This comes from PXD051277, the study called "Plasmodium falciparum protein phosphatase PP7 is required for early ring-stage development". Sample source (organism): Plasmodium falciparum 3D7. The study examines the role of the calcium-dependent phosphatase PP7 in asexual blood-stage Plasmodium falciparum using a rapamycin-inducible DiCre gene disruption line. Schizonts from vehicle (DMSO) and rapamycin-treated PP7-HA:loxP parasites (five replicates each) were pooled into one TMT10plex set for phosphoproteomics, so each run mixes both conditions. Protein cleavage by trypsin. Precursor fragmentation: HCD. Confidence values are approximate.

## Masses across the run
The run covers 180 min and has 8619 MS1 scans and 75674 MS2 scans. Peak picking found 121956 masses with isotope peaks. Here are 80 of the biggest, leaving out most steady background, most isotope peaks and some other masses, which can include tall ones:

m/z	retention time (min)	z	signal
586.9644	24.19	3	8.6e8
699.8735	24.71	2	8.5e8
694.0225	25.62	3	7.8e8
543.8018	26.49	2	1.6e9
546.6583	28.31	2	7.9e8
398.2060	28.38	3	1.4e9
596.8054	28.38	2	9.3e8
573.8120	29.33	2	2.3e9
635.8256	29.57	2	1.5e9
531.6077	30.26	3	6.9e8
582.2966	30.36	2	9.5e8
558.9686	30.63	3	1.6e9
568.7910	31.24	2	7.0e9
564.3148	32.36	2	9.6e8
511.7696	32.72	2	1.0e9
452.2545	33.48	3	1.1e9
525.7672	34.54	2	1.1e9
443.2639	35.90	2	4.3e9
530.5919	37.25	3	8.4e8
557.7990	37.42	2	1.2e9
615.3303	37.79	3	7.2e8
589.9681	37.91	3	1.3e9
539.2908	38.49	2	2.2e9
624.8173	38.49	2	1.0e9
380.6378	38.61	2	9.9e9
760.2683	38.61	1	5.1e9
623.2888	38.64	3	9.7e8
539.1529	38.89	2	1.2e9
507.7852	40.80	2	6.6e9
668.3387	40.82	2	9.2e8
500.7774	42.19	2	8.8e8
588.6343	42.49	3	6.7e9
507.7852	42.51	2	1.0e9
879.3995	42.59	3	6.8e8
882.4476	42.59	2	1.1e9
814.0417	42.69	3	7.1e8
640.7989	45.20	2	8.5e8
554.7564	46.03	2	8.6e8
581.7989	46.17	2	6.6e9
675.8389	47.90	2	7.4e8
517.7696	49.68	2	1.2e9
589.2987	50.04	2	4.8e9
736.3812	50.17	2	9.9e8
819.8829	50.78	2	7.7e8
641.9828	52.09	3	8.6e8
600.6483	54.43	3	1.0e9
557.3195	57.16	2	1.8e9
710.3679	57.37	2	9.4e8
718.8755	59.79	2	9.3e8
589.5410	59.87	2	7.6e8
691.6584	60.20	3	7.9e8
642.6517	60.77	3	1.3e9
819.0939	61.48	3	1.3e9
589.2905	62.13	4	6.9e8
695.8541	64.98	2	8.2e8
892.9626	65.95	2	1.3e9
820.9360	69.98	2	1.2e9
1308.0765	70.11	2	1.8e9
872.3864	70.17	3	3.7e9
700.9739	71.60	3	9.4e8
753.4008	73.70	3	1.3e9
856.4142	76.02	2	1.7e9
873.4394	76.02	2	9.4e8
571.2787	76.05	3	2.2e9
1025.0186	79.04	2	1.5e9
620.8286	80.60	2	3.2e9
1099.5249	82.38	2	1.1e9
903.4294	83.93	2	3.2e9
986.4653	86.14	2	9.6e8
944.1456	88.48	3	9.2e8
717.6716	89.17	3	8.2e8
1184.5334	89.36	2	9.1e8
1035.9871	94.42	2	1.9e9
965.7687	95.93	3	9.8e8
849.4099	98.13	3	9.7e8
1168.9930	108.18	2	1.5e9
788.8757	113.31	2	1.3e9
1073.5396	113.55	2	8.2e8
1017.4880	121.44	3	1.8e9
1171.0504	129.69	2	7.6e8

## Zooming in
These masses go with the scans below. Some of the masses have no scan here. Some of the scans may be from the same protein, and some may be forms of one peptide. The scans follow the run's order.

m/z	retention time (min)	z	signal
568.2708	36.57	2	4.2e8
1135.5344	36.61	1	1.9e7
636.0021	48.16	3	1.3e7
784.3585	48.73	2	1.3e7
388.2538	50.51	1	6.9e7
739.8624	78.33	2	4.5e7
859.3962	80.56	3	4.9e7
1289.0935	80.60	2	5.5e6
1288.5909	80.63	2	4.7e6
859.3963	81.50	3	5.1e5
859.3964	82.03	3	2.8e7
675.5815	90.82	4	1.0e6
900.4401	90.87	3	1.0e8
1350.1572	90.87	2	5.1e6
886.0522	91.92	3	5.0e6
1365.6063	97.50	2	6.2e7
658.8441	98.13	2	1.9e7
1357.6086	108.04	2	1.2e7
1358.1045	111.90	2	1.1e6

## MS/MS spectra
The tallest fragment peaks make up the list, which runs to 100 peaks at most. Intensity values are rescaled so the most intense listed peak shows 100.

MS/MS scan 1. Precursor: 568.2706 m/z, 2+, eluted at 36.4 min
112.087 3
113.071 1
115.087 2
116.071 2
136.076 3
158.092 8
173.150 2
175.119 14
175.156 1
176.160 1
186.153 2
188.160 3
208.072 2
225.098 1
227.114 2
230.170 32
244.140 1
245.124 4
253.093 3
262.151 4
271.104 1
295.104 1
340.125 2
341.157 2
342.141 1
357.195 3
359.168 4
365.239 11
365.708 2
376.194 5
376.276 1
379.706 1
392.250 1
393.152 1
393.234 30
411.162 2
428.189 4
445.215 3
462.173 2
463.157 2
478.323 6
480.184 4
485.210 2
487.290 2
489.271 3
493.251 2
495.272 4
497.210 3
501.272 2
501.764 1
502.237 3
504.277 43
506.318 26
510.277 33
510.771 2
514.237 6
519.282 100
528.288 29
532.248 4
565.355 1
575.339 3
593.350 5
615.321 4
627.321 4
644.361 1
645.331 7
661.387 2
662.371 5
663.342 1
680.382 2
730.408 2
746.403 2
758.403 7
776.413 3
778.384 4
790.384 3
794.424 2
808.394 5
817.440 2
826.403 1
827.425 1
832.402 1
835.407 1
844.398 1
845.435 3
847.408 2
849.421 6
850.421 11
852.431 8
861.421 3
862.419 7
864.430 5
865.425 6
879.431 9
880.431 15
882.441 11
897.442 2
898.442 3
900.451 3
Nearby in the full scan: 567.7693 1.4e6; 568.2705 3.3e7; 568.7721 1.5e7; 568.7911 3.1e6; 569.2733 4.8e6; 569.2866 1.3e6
Assignment: (+229.16)-YLSS(+79.97)NSR, probability 0.95
Labelled peaks:
imm R-17 112.087
imm Y 136.076
y1-17 158.092
y1 175.119
intact tag 230.170
y2-18 244.140
y2-17 245.124
y2 262.151
y3-17 359.168
a1 365.239
y3 376.194
b1 393.234
y4-98 445.215
a2 478.323
b2 506.318
parent-98^2 519.282
y5-98 532.248
a3 565.355
b3-18 575.339
b3 593.350
y6-98 645.331
b4-98 662.371
b5-98 776.413

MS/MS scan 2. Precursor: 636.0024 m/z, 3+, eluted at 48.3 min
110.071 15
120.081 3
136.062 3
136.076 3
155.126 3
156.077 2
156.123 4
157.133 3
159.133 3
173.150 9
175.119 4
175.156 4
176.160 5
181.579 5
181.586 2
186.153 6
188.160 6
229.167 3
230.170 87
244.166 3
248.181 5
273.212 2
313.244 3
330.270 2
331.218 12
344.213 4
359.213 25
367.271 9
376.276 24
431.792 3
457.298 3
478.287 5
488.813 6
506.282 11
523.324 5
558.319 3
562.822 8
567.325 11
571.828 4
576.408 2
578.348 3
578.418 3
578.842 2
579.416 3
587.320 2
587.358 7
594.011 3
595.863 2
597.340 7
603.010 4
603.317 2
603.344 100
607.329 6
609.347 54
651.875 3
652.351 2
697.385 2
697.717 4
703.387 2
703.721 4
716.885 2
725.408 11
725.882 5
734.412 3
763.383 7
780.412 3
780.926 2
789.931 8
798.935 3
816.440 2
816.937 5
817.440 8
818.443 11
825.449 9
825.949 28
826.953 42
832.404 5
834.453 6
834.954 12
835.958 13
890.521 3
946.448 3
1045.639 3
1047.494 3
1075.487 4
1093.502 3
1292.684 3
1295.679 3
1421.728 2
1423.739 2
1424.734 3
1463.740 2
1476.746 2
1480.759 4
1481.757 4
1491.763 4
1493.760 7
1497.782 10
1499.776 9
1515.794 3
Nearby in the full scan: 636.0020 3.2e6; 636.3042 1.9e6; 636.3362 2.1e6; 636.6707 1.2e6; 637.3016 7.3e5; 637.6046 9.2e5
Assignment: (+229.16)-EFEQS(+79.97)NEK(+229.16)K(+229.16), probability 0.99
Labelled peaks:
imm F 120.081
intact tag 230.170
a1 331.218
b1 359.213
y2^2 367.271
y1 376.276
y3^2 431.792
a2 478.287
y4^2 488.813
b2 506.282
y5-98^2 523.324
y6-98^2 587.358
parent-98^3 603.344
a3 607.329
y7-98^2 651.875
y8-98^2 725.408
b4 763.383
b5-98 832.404
b6-98 946.448
y5-98 1045.639
b7-98 1075.487

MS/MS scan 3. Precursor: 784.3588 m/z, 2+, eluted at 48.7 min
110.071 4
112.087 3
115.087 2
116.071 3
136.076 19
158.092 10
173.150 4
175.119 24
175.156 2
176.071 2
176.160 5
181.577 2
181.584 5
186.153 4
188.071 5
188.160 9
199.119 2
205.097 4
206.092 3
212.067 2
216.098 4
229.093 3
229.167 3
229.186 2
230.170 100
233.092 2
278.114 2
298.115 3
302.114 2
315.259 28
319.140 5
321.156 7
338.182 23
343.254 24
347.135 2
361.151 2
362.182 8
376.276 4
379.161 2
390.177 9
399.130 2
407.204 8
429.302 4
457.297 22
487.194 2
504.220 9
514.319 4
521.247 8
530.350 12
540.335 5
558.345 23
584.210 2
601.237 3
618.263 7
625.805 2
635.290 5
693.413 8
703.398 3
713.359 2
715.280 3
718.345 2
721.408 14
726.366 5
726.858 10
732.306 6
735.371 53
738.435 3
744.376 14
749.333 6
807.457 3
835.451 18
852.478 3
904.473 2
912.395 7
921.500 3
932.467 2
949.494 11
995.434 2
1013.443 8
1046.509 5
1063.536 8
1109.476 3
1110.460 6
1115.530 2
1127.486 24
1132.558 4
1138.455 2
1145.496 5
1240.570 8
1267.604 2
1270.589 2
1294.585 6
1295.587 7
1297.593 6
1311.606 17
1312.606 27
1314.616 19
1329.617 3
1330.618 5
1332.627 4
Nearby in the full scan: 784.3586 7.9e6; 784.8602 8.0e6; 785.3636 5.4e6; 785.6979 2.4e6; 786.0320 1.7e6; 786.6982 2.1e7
Assignment: (+229.16)-INTYNNNS(+79.97)YR, probability 0.99
Labelled peaks:
imm R-17 112.087
imm Y 136.076
y1-17 158.092
y1 175.119
internal NT 216.098
internal NN 229.093
intact tag 230.170
internal YN 278.114
a1 315.259
y2-17 321.156
y2 338.182
b1 343.254
internal NTY-18 361.151
internal NTY 379.161
y3-98 407.204
a2 429.302
b2 457.297
y4-98 521.247
a3 530.350
b3-18 540.335
b3 558.345
y5-98 635.290
a4 693.413
b4-18 703.398
b4 721.408
parent-98^2 735.371
y6-98 749.333
a5 807.457
b5 835.451
y7-98 912.395
a6 921.500
b6-17 932.467
b6 949.494
y8-98 1013.443
b7-17 1046.509
b7 1063.536
y9-98 1127.486
b8-98 1132.558

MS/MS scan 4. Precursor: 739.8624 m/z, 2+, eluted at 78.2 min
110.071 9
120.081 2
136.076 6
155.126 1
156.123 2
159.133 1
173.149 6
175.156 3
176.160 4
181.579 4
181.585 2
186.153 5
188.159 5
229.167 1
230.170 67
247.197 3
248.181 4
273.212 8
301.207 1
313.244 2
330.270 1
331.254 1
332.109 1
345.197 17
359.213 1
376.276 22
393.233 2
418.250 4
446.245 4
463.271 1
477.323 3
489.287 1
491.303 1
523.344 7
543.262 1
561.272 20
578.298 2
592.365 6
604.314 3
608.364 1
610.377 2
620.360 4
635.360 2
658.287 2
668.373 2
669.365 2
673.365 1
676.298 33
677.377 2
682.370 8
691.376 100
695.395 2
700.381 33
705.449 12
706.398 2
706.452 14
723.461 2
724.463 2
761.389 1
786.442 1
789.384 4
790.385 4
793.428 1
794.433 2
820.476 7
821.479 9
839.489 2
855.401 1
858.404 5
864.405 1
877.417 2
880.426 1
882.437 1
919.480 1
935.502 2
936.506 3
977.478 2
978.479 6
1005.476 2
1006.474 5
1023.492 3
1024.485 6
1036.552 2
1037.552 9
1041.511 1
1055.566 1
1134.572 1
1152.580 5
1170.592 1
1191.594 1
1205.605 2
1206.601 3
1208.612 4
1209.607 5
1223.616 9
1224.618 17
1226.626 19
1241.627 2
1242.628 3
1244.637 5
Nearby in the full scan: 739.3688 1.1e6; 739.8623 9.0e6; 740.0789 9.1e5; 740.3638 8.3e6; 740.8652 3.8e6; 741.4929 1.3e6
Assignment: (+229.16)-DTDDIS(+79.97)FK(+229.16), probability 0.99
Labelled peaks:
imm F 120.081
intact tag 230.170
internal TDD 332.109
b1 345.197
y1 376.276
a2 418.250
b2 446.245
y2 523.344
b3-18 543.262
b3 561.272
y3-98 592.365
b4-18 658.287
b4 676.298
y4-98 705.449
a5 761.389
b5 789.384
y5-98 820.476
b6-98 858.404
y6-98 935.502
b7-98 1005.476
y7-98 1036.552

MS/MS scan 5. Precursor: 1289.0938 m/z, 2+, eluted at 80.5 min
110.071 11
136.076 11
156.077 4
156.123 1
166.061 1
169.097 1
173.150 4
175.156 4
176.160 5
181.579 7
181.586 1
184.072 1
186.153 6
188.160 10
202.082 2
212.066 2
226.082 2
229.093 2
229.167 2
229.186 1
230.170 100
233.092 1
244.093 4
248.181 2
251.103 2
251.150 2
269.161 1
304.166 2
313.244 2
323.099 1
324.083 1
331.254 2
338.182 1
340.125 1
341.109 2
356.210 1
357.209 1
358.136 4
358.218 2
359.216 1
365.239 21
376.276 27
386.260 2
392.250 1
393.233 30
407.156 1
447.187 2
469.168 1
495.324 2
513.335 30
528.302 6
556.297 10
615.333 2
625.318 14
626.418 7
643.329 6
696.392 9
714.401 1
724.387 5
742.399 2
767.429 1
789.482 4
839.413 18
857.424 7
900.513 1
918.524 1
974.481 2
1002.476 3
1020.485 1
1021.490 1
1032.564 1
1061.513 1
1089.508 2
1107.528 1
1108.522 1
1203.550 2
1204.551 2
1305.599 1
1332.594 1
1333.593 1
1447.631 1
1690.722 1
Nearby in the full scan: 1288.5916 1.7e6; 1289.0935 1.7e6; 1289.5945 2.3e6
Assignment: (+229.16)-YYSVDYS(+79.97)NENNEYIHK(+229.16) with an M+1 precursor, probability 0.95
Labelled peaks:
imm H 110.071
imm Y 136.076
internal NE-18 226.082
internal NN 229.093
intact tag 230.170
internal YS-18 233.092
internal NE 244.093
internal YS 251.103
internal IH 251.150
internal NEN-18 340.125
internal NEN 358.136
a1 365.239
y1 376.276
b1 393.233
internal NEY 407.156
y2-18 495.324
y2 513.335
a2 528.302
b2 556.297
a3 615.333
b3-18 625.318
y3 626.418
b3 643.329
a4 714.401
b4-18 724.387
b4 742.399
y4 789.482
b5-18 839.413
b5 857.424
y5-18 900.513
y5 918.524
b6-18 1002.476
b6 1020.485
b6 13C 1021.490
y6 1032.564
b7-98 1089.508
b8-98 1203.550
b8-98 13C 1204.551
b9-98 1332.594
b9-98 13C 1333.593

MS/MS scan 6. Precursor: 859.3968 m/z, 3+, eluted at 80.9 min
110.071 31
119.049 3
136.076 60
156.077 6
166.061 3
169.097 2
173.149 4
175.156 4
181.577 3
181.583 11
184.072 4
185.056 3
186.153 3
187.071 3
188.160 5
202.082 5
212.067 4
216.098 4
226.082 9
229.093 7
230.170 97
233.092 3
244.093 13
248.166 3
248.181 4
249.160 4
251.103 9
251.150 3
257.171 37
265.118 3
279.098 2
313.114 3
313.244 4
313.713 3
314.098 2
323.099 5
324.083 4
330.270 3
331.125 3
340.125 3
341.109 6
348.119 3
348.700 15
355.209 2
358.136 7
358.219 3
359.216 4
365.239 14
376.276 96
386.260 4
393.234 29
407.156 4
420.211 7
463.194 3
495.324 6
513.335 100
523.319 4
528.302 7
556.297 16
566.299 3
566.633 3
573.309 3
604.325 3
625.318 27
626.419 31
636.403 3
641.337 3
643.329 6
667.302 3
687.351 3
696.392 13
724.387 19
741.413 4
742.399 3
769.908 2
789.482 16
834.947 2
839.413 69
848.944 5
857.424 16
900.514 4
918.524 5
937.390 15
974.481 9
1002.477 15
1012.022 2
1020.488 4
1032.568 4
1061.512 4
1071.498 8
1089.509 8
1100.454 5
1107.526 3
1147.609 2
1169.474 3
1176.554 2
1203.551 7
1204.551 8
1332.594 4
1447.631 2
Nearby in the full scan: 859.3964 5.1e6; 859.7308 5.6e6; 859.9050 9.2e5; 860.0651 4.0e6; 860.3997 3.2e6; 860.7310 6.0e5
Assignment: (+229.16)-YYS(+79.97)VDYSNENNEYIHK(+229.16), probability 0.98
Labelled peaks:
imm H 110.071
imm Y 136.076
internal SN-18 184.072
internal SN 202.082
internal NE-28 216.098
internal NE-18 226.082
internal NN 229.093
intact tag 230.170
internal YS-18 233.092
internal NE 244.093
internal YS 251.103
internal IH 251.150
y2^2 257.171
internal DY 279.098
internal SNE-18 313.114
y3^2 313.713
internal SNE 331.125
internal NEN-18 340.125
internal NEN 358.136
a1 365.239
y1 376.276
b1 393.234
internal NEY 407.156
y2-18 495.324
y2 513.335
a2 528.302
b2 556.297
b3-98 625.318
y3 626.419
b4-98 724.387
y4 789.482
b5-98 839.413
y5-18 900.514
y5 918.524
b5 937.390
b6-98 1002.477
y6 1032.568
b7-98 1089.509
b6 1100.454
b7-18 1169.474
b8-98 1203.551
b8-98 13C 1204.551
b9-98 1332.594

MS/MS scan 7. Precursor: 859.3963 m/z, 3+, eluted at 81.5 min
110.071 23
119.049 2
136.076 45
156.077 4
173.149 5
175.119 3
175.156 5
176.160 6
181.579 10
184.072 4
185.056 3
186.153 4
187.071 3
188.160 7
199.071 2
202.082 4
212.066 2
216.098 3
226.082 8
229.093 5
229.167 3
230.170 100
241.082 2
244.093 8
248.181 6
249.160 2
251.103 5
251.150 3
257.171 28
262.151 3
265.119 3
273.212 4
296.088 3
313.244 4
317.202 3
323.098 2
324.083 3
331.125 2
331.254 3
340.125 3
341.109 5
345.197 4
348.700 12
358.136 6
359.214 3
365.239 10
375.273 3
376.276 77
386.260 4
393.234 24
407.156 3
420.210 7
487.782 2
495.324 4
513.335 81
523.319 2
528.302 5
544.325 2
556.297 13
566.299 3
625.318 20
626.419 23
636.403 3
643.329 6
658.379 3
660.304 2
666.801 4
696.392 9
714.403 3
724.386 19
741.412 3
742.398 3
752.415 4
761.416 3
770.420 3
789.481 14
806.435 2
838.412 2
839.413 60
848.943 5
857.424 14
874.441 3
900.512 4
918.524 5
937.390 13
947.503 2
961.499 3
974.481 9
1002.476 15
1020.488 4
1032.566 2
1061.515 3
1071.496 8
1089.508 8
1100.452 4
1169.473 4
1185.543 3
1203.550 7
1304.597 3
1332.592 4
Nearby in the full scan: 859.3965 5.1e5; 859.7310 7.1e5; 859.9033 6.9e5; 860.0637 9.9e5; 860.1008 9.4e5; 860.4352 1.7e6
Same precursor as scan 6. The peaks in common include that scan's b6, y1, y2, y2^2, y3, y4, y5 and y6.
Assignment: (+229.16)-YYS(+79.97)VDYSNENNEYIHK(+229.16), probability 0.98
Labelled peaks:
imm H 110.071
imm Y 136.076
internal SN-18 184.072
internal SN 202.082
internal NE-28 216.098
internal NE-18 226.082
internal NN 229.093
intact tag 230.170
internal NE 244.093
internal YS 251.103
internal IH 251.150
y2^2 257.171
internal SNE 331.125
internal NEN-18 340.125
internal NEN 358.136
a1 365.239
y1 376.276
b1 393.234
internal NEY 407.156
y2-18 495.324
y2 513.335
a2 528.302
b2 556.297
b3-98 625.318
y3 626.419
b4-98 724.386
y4 789.481
b5-98 839.413
y5-18 900.512
y5 918.524
b5 937.390
b6-98 1002.476
y6 1032.566
b7-98 1089.508
b6 1100.452
b7-18 1169.473
b8-98 1203.550
b9-98 1332.592

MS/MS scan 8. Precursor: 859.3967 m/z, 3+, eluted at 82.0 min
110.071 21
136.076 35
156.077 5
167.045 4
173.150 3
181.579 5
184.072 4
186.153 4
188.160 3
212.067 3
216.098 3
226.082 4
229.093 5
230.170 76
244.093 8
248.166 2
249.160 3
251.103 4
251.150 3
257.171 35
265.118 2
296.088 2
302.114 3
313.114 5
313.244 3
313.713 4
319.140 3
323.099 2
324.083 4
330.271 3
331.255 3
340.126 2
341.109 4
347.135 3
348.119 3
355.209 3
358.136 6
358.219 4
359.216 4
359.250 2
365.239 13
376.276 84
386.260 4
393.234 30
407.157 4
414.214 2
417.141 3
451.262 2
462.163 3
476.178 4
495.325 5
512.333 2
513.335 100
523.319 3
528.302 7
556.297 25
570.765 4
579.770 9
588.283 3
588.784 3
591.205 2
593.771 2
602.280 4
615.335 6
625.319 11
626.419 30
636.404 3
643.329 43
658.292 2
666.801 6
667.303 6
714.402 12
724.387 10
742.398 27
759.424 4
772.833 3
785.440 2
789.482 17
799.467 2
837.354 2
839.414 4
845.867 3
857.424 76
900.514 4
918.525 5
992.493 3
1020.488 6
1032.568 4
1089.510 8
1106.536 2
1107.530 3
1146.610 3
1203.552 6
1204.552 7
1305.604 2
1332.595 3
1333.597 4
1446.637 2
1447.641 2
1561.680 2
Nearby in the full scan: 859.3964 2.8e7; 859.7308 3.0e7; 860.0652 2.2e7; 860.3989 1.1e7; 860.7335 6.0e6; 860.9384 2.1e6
Same precursor as scan 6. A modification may sit on another residue here, which would move the fragments between the two sites. The peaks in common include that scan's y1, y2, y2^2, y3, y3^2, y4, y5 and y6.
Assignment: (+229.16)-YYSVDYS(+79.97)NENNEYIHK(+229.16), probability 0.99
Labelled peaks:
imm H 110.071
imm Y 136.076
internal NE-28 216.098
internal NE-18 226.082
internal NN 229.093
intact tag 230.170
internal NE 244.093
internal YS 251.103
internal IH 251.150
y2^2 257.171
y3^2 313.713
internal NEN-18 340.126
internal NEN 358.136
y1-17 359.250
a1 365.239
y1 376.276
b1 393.234
internal NEY 407.157
internal YIH 414.214
y2-18 495.325
y2 513.335
a2 528.302
b2 556.297
a3 615.335
b3-18 625.319
y3 626.419
b3 643.329
a4 714.402
b4-18 724.387
b4 742.398
y4 789.482
b5-18 839.414
b5 857.424
y5-18 900.514
y5 918.525
a6 992.493
b6 1020.488
y6 1032.568
b7-98 1089.510
y7 1146.610
b8-98 1203.552
b8-98 13C 1204.552
b9-98 1332.595
b9-98 13C 1333.597
b10-98 1446.637
b10-98 13C 1447.641

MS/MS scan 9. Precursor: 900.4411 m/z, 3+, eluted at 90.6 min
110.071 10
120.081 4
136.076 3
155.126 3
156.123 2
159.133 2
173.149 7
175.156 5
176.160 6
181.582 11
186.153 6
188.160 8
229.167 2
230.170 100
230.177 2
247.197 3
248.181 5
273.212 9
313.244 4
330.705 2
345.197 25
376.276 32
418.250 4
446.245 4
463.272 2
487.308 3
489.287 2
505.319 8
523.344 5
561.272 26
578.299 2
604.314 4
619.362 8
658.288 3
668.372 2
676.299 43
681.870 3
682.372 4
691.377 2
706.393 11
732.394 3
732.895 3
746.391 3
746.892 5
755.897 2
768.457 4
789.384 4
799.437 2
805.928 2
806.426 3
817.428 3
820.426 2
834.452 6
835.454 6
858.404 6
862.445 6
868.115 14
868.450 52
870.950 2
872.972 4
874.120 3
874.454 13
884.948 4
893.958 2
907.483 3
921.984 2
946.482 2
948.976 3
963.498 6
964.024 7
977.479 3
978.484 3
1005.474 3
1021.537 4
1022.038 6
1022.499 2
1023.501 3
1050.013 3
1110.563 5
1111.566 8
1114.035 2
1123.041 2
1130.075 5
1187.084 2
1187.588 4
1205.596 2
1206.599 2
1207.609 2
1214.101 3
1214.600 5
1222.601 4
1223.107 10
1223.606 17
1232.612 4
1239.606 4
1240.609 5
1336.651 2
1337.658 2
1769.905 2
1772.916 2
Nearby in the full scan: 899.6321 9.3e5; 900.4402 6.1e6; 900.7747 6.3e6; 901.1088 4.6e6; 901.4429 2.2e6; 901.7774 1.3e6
Compared with scan 4, the neutral mass is about 1220.59 Da heavier. Shared peaks include scan 4's b1, b2, b3, b4, b5 and y1.
Assignment: (+229.16)-DTDDIS(+79.97)FK(+229.16)EFEQSNEK(+229.16), probability 0.99
Labelled peaks:
imm F 120.081
intact tag 230.170
b1 345.197
y1 376.276
a2 418.250
b2 446.245
y2-18 487.308
y2 505.319
b3 561.272
y3 619.362
b4-18 658.288
b4 676.299
b8-98^2 681.870
y4 706.393
b9-98^2 746.391
b9-98^2 13C 746.892
b5 789.384
y5-17 817.428
y5 834.452
y5 13C 835.454
b6-98 858.404
y6 963.498
b7-98 1005.474
y7 1110.563
y8 1239.606
y8 13C 1240.609

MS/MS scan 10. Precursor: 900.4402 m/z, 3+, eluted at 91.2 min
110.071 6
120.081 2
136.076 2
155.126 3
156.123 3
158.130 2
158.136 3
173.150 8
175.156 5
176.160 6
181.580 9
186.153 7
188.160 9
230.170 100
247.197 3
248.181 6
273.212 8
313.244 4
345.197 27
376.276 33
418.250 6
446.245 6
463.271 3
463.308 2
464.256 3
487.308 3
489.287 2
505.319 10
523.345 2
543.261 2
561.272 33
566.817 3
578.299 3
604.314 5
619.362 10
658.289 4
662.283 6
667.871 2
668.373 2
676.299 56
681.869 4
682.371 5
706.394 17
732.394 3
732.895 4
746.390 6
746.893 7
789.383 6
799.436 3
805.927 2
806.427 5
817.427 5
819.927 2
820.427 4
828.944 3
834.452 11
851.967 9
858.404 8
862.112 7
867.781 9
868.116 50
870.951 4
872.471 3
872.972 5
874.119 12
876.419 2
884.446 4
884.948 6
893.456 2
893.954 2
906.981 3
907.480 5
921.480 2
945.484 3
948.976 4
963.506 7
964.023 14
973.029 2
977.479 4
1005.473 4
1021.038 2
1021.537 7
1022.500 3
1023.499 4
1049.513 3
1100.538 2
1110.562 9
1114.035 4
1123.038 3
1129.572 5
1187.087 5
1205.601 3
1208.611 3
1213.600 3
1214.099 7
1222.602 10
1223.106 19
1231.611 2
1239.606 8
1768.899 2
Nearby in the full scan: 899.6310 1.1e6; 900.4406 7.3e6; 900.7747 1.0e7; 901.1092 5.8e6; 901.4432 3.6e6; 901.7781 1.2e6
Same precursor as scan 9. The peaks in common include scan 9's b5, y1, y2, y3, y4, y5, y7 and y8.
Assignment: (+229.16)-DTDDIS(+79.97)FK(+229.16)EFEQSNEK(+229.16), probability 0.99
Labelled peaks:
imm F 120.081
intact tag 230.170
b1 345.197
y1 376.276
a2 418.250
b2 446.245
y2-18 487.308
y2 505.319
b3-18 543.261
b3 561.272
y3 619.362
b4-18 658.289
b4 676.299
b8-98^2 681.869
b8-98^2 13C 682.371
y4 706.394
b9-98^2 746.390
b9-98^2 13C 746.893
b5 789.383
y5-17 817.427
b10-98^2 819.927
b10-98^2 13C 820.427
y5 834.452
b6-98 858.404
parent-98^3 867.781
y10^2 872.471
y10^2 13C 872.972
b11-98^2 884.446
b11-98^2 13C 884.948
y11-98^2 906.981
y11-98^2 13C 907.480
y6-18 945.484
b7-98 1005.473
y13-98^2 1021.038
y7 1110.562
y8 1239.606

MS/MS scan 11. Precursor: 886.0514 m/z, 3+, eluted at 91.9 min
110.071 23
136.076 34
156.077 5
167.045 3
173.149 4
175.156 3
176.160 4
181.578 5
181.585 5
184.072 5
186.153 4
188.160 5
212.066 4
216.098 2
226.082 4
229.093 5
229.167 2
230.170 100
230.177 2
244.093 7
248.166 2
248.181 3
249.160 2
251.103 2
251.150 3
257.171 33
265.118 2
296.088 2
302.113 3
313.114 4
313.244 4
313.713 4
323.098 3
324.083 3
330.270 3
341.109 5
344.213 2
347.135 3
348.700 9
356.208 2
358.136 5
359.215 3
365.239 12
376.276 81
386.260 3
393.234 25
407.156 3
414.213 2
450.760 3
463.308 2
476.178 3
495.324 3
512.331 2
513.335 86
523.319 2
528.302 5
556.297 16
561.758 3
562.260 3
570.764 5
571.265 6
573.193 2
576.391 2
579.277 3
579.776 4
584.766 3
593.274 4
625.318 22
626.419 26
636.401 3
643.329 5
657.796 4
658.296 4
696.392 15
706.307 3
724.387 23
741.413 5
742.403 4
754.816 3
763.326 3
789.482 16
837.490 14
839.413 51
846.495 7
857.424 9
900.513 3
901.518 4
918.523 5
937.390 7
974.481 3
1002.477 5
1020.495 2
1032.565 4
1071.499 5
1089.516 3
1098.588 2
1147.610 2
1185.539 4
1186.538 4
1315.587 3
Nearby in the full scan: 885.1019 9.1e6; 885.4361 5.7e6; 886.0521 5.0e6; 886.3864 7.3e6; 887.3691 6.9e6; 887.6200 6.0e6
Relative to scan 6, the neutral mass is about 79.96 Da heavier. Recurring here: that scan's y1, y2, y2^2, y3, y3^2, y4, y5 and y6.
Assignment: (+229.16)-YYS(+79.97)VDYS(+79.97)NENNEYIHK(+229.16), probability 0.90
Labelled peaks:
imm H 110.071
imm Y 136.076
internal NE-28 216.098
internal NE-18 226.082
internal NN 229.093
intact tag 230.170
internal NE 244.093
internal IH 251.150
y2^2 257.171
y3^2 313.713
internal NEN 358.136
a1 365.239
y1 376.276
b1 393.234
internal NEY 407.156
internal YIH 414.213
y5-18^2 450.760
y2-18 495.324
y2 513.335
a2 528.302
b2 556.297
b3-98 625.318
y3 626.419
b4-98 724.387
y4 789.482
b5-98 839.413
y5-18 900.513
y5 918.523
b5 937.390
b6-98 1002.477
y6 1032.565

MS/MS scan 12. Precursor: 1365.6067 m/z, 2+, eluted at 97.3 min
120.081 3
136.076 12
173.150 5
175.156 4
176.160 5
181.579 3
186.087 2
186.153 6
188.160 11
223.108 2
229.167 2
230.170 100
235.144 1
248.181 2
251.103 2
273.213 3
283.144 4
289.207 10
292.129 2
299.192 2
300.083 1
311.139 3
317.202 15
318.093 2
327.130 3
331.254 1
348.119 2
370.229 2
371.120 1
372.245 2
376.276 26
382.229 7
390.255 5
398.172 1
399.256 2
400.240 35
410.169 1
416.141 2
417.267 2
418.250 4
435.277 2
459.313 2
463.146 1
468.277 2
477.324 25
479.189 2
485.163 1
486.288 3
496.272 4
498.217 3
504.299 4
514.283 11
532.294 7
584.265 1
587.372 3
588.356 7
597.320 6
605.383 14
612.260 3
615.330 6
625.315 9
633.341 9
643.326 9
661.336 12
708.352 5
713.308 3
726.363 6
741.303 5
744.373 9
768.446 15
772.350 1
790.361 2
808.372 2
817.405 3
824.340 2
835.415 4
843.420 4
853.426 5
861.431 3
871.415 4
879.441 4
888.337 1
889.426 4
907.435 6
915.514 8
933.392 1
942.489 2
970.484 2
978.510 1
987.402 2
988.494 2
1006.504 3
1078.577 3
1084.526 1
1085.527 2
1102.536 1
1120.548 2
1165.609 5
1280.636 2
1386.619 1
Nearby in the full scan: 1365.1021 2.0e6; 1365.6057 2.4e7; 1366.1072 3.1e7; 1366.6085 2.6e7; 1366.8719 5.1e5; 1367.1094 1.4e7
Assignment: (+229.16)-ST(+79.97)NEM(+15.99)YVNADDSYFYQTK(+229.16), probability 0.75; or (+229.16)-S(+79.97)TNEM(+15.99)YVNADDSYFYQTK(+229.16), probability 0.15; or (+229.16)-STNEM(+15.99)Y(+79.97)VNADDSYFYQTK(+229.16), probability 0.05
Positional isomers that this scan does not fully resolve.
Labelled peaks, taking the likeliest candidate:
imm F 120.081
imm Y 136.076
intact tag 230.170
a1 289.207
internal DDS-18 300.083
b1 317.202
internal DDS 318.093
y1 376.276
internal SYF 398.172
b2-98 400.240
internal NADD 416.141
y2-18 459.313
y2 477.324
b2 498.217
b3-98 514.283
a3 584.265
y3-18 587.372
y3-17 588.356
y3 605.383
b3 612.260
b4-98 643.326
a4 713.308
b4 741.303
y4 768.446
b5-98 790.361
b5-64 824.340
b5 888.337
y5 915.514
b6-64 987.402
y6 1078.577
y7 1165.609
y8 1280.636

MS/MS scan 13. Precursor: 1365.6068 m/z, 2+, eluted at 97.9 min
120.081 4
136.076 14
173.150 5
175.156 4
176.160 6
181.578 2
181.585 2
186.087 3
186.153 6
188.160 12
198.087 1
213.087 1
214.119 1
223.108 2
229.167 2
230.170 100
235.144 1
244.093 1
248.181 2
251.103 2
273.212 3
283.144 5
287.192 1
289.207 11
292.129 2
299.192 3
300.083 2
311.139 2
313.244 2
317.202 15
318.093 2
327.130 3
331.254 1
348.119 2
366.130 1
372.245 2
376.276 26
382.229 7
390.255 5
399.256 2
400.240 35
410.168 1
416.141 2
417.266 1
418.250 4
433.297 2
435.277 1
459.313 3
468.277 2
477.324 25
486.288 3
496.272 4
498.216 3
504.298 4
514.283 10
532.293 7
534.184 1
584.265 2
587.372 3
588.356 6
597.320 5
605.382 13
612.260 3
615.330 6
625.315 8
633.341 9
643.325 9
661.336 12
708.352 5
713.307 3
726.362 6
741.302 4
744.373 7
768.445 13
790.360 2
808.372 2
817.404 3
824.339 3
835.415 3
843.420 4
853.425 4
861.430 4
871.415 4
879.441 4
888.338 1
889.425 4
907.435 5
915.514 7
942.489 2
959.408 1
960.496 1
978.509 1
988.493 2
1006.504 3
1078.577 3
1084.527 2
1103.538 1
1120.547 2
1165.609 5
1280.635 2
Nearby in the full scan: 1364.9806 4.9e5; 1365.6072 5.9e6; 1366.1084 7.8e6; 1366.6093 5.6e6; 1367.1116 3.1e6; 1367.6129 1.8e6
Assignment: (+229.16)-ST(+79.97)NEM(+15.99)YVNADDSYFYQTK(+229.16), probability 0.80; or (+229.16)-S(+79.97)TNEM(+15.99)YVNADDSYFYQTK(+229.16), probability 0.15; or (+229.16)-STNEM(+15.99)Y(+79.97)VNADDSYFYQTK(+229.16), probability 0.05
Positional isomers that this scan does not fully resolve.
Labelled peaks, taking the likeliest candidate:
imm F 120.081
imm Y 136.076
intact tag 230.170
a1 289.207
internal DDS-18 300.083
b1 317.202
internal DDS 318.093
internal DSY-18 348.119
internal DSY 366.130
y1 376.276
b2-98 400.240
internal NADD 416.141
y2-18 459.313
y2 477.324
b2 498.216
b3-98 514.283
a3 584.265
y3-18 587.372
y3-17 588.356
y3 605.382
b3 612.260
b4-98 643.325
a4 713.307
b4 741.302
y4 768.445
b5-98 790.360
b5-64 824.339
b5 888.338
y5 915.514
y6 1078.577
y7 1165.609
y8 1280.635

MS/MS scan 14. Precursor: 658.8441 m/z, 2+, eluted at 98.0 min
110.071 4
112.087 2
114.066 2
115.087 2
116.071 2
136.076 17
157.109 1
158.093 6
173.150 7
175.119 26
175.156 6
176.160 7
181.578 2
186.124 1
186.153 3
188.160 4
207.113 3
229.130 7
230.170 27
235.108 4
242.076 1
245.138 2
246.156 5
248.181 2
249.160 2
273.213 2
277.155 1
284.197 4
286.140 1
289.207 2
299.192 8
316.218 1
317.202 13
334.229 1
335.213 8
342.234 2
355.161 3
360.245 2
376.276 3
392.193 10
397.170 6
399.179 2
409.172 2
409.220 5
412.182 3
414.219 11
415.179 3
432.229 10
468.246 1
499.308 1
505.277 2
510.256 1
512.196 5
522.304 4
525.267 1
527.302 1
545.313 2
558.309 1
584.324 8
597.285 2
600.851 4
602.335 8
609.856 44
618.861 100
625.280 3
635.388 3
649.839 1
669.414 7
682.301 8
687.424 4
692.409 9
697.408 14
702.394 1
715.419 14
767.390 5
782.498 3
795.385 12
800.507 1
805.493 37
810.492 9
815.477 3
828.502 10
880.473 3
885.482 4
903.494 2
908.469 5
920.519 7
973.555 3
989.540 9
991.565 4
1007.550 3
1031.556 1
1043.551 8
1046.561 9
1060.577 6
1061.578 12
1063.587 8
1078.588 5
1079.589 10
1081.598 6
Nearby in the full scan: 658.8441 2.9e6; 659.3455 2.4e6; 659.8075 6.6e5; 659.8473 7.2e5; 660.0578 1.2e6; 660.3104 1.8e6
Assignment: (+229.16)-S(+79.97)DLGLIYAR, probability 0.99
Labelled peaks:
imm R-17 112.087
imm Y 136.076
y1-18 157.109
y1-17 158.093
y1 175.119
y2-17 229.130
intact tag 230.170
y2 246.156
internal LGL 284.197
internal DLG 286.140
y3-17 392.193
b1 397.170
y3 409.220
b2-98 414.219
y4-17 505.277
b2 512.196
y4 522.304
b3-98 527.302
b4-98 584.324
a3 597.285
parent-98^2 609.856
b3 625.280
y5 635.388
parent-18^2 649.839
b4 682.301
y6 692.409
b5-98 697.408
a5 767.390
b5 795.385
y7 805.493
b6-98 810.492
a6 880.473
y8-17 903.494
b6 908.469
y8 920.519
b7-98 973.555

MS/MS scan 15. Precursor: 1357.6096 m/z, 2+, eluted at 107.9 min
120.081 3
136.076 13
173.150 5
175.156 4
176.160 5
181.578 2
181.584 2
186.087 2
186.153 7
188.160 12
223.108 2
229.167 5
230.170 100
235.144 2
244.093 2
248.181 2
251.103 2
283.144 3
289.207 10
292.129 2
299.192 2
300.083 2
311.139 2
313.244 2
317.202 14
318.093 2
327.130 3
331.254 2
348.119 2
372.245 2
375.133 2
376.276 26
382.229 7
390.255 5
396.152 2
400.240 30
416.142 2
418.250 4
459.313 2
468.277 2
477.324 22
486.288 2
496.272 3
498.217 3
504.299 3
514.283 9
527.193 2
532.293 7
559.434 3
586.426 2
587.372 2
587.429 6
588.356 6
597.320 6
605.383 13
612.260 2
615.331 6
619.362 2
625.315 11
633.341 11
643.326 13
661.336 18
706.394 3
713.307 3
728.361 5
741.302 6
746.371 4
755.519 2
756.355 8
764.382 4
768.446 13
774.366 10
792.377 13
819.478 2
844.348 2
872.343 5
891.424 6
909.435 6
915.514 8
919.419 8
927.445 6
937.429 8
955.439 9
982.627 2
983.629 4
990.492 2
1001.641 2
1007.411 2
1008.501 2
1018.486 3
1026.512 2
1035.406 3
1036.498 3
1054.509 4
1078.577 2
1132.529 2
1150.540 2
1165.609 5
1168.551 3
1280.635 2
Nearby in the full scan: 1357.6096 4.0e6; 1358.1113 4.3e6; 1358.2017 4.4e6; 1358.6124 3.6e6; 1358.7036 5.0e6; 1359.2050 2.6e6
Assignment: (+229.16)-ST(+79.97)NEMYVNADDSYFYQTK(+229.16), probability 0.85; or (+229.16)-S(+79.97)TNEMYVNADDSYFYQTK(+229.16), probability 0.15
Positional isomers that this scan does not fully resolve.
Labelled peaks, taking the likeliest candidate:
imm F 120.081
imm Y 136.076
intact tag 230.170
a1 289.207
internal DDS-18 300.083
b1 317.202
internal DDS 318.093
internal NEM 375.133
y1 376.276
b2-98 400.240
internal NADD 416.142
y2-18 459.313
y2 477.324
b2 498.217
b3-98 514.283
y3-18 587.372
y3-17 588.356
y3 605.383
b3 612.260
b4-98 643.326
a4 713.307
b4 741.302
y4 768.446
b5-98 774.366
a5 844.348
b5 872.343
y5 915.514
b6-98 937.429
a6 1007.411
b6 1035.406
b7-98 1036.498
y6 1078.577
b8-98 1150.540
y7 1165.609
y8 1280.635

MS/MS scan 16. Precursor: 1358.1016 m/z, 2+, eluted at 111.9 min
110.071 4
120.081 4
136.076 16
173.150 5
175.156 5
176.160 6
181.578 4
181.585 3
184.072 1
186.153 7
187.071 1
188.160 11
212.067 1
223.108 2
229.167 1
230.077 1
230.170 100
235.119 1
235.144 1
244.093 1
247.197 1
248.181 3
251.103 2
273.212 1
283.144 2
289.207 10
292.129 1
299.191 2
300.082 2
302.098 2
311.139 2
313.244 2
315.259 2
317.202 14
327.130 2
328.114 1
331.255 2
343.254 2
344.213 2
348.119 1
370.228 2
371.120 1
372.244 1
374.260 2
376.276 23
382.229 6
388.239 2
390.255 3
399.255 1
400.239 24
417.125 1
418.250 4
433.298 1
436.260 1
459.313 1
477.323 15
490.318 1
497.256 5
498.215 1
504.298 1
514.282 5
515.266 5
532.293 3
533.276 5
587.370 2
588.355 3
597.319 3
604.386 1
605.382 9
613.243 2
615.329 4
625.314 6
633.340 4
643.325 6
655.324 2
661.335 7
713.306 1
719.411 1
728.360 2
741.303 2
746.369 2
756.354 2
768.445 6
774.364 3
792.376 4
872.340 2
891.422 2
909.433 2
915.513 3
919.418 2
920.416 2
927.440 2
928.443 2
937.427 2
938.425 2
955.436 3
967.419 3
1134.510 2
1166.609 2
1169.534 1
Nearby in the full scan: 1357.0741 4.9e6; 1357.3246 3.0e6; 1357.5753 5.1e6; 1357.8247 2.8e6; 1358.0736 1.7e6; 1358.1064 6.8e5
Relative to scan 15, this peptide measures about 0.98 Da heavier. The peaks in common include scan 15's b1, y1, y2, y3, y4 and y5.
Assignment: (+229.16)-STNEMYVN(+0.98)ADDS(+79.97)YFYQTK(+229.16), probability 0.85
Labelled peaks:
imm F 120.081
imm Y 136.076
intact tag 230.170
a1 289.207
internal N(+0.98)AD 302.098
b1 317.202
y1 376.276
a2 390.255
b2-18 400.239
internal N(+0.98)ADD 417.125
b2 418.250
y2-18 459.313
y2 477.323
a3 504.298
b3-18 514.282
b3-17 515.266
b3 532.293
y3-18 587.370
y3-17 588.355
y3 605.382
a4 633.340
b4-18 643.325
b4 661.335
y4 768.445
b5-18 774.364
b5 792.376
y5 915.513
a6 927.440
a6 13C 928.443
b6-18 937.427
b6-18 13C 938.425
b6 955.436
b8 1169.534

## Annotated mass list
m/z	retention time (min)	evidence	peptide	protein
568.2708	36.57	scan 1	(+229.16)-YLSS(+79.97)NSR	Protein CINCH (Q9U0K8)
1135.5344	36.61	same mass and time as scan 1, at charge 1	(+229.16)-YLSS(+79.97)NSR	Protein CINCH (Q9U0K8)
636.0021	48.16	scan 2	(+229.16)-EFEQS(+79.97)NEK(+229.16)K(+229.16)	Protein CINCH (Q9U0K8)
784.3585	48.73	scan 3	(+229.16)-INTYNNNS(+79.97)YR	Protein CINCH (Q9U0K8)
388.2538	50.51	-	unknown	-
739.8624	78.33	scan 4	(+229.16)-DTDDIS(+79.97)FK(+229.16)	Protein CINCH (Q9U0K8)
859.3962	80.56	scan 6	(+229.16)-YYS(+79.97)VDYSNENNEYIHK(+229.16)	Protein CINCH (Q9U0K8)
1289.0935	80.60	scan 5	(+229.16)-YYSVDYS(+79.97)NENNEYIHK(+229.16) with an M+1 precursor	Protein CINCH (Q9U0K8)
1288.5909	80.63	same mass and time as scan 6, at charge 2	(+229.16)-YYS(+79.97)VDYSNENNEYIHK(+229.16)	Protein CINCH (Q9U0K8)
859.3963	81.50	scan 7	(+229.16)-YYS(+79.97)VDYSNENNEYIHK(+229.16)	Protein CINCH (Q9U0K8)
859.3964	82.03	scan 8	(+229.16)-YYSVDYS(+79.97)NENNEYIHK(+229.16)	Protein CINCH (Q9U0K8)
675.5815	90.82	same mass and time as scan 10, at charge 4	(+229.16)-DTDDIS(+79.97)FK(+229.16)EFEQSNEK(+229.16)	Protein CINCH (Q9U0K8)
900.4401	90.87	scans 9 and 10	(+229.16)-DTDDIS(+79.97)FK(+229.16)EFEQSNEK(+229.16)	Protein CINCH (Q9U0K8)
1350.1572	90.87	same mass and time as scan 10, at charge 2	(+229.16)-DTDDIS(+79.97)FK(+229.16)EFEQSNEK(+229.16)	Protein CINCH (Q9U0K8)
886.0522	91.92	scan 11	(+229.16)-YYS(+79.97)VDYS(+79.97)NENNEYIHK(+229.16)	Protein CINCH (Q9U0K8)
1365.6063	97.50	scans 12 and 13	(+229.16)-ST(+79.97)NEM(+15.99)YVNADDSYFYQTK(+229.16) (site uncertain)	Protein CINCH (Q9U0K8)
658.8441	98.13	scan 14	(+229.16)-S(+79.97)DLGLIYAR	Protein CINCH (Q9U0K8)
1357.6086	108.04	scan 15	(+229.16)-ST(+79.97)NEMYVNADDSYFYQTK(+229.16) (site uncertain)	Protein CINCH (Q9U0K8)
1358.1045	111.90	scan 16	(+229.16)-STNEMYVN(+0.98)ADDS(+79.97)YFYQTK(+229.16)	Protein CINCH (Q9U0K8)

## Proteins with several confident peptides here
- Scans 1, 2, 3, 4, 5, 6, 7, 8, 9, 10, 11, 12, 13, 14, 15 and 16: 8 peptides of Protein CINCH (PF3D7_0407800, Q9U0K8). These scans cover residues 1668-1684, 1688-1697, 1700-1717, 1764-1772, 1786-1801 and 1848-1854 of its 1960 residues.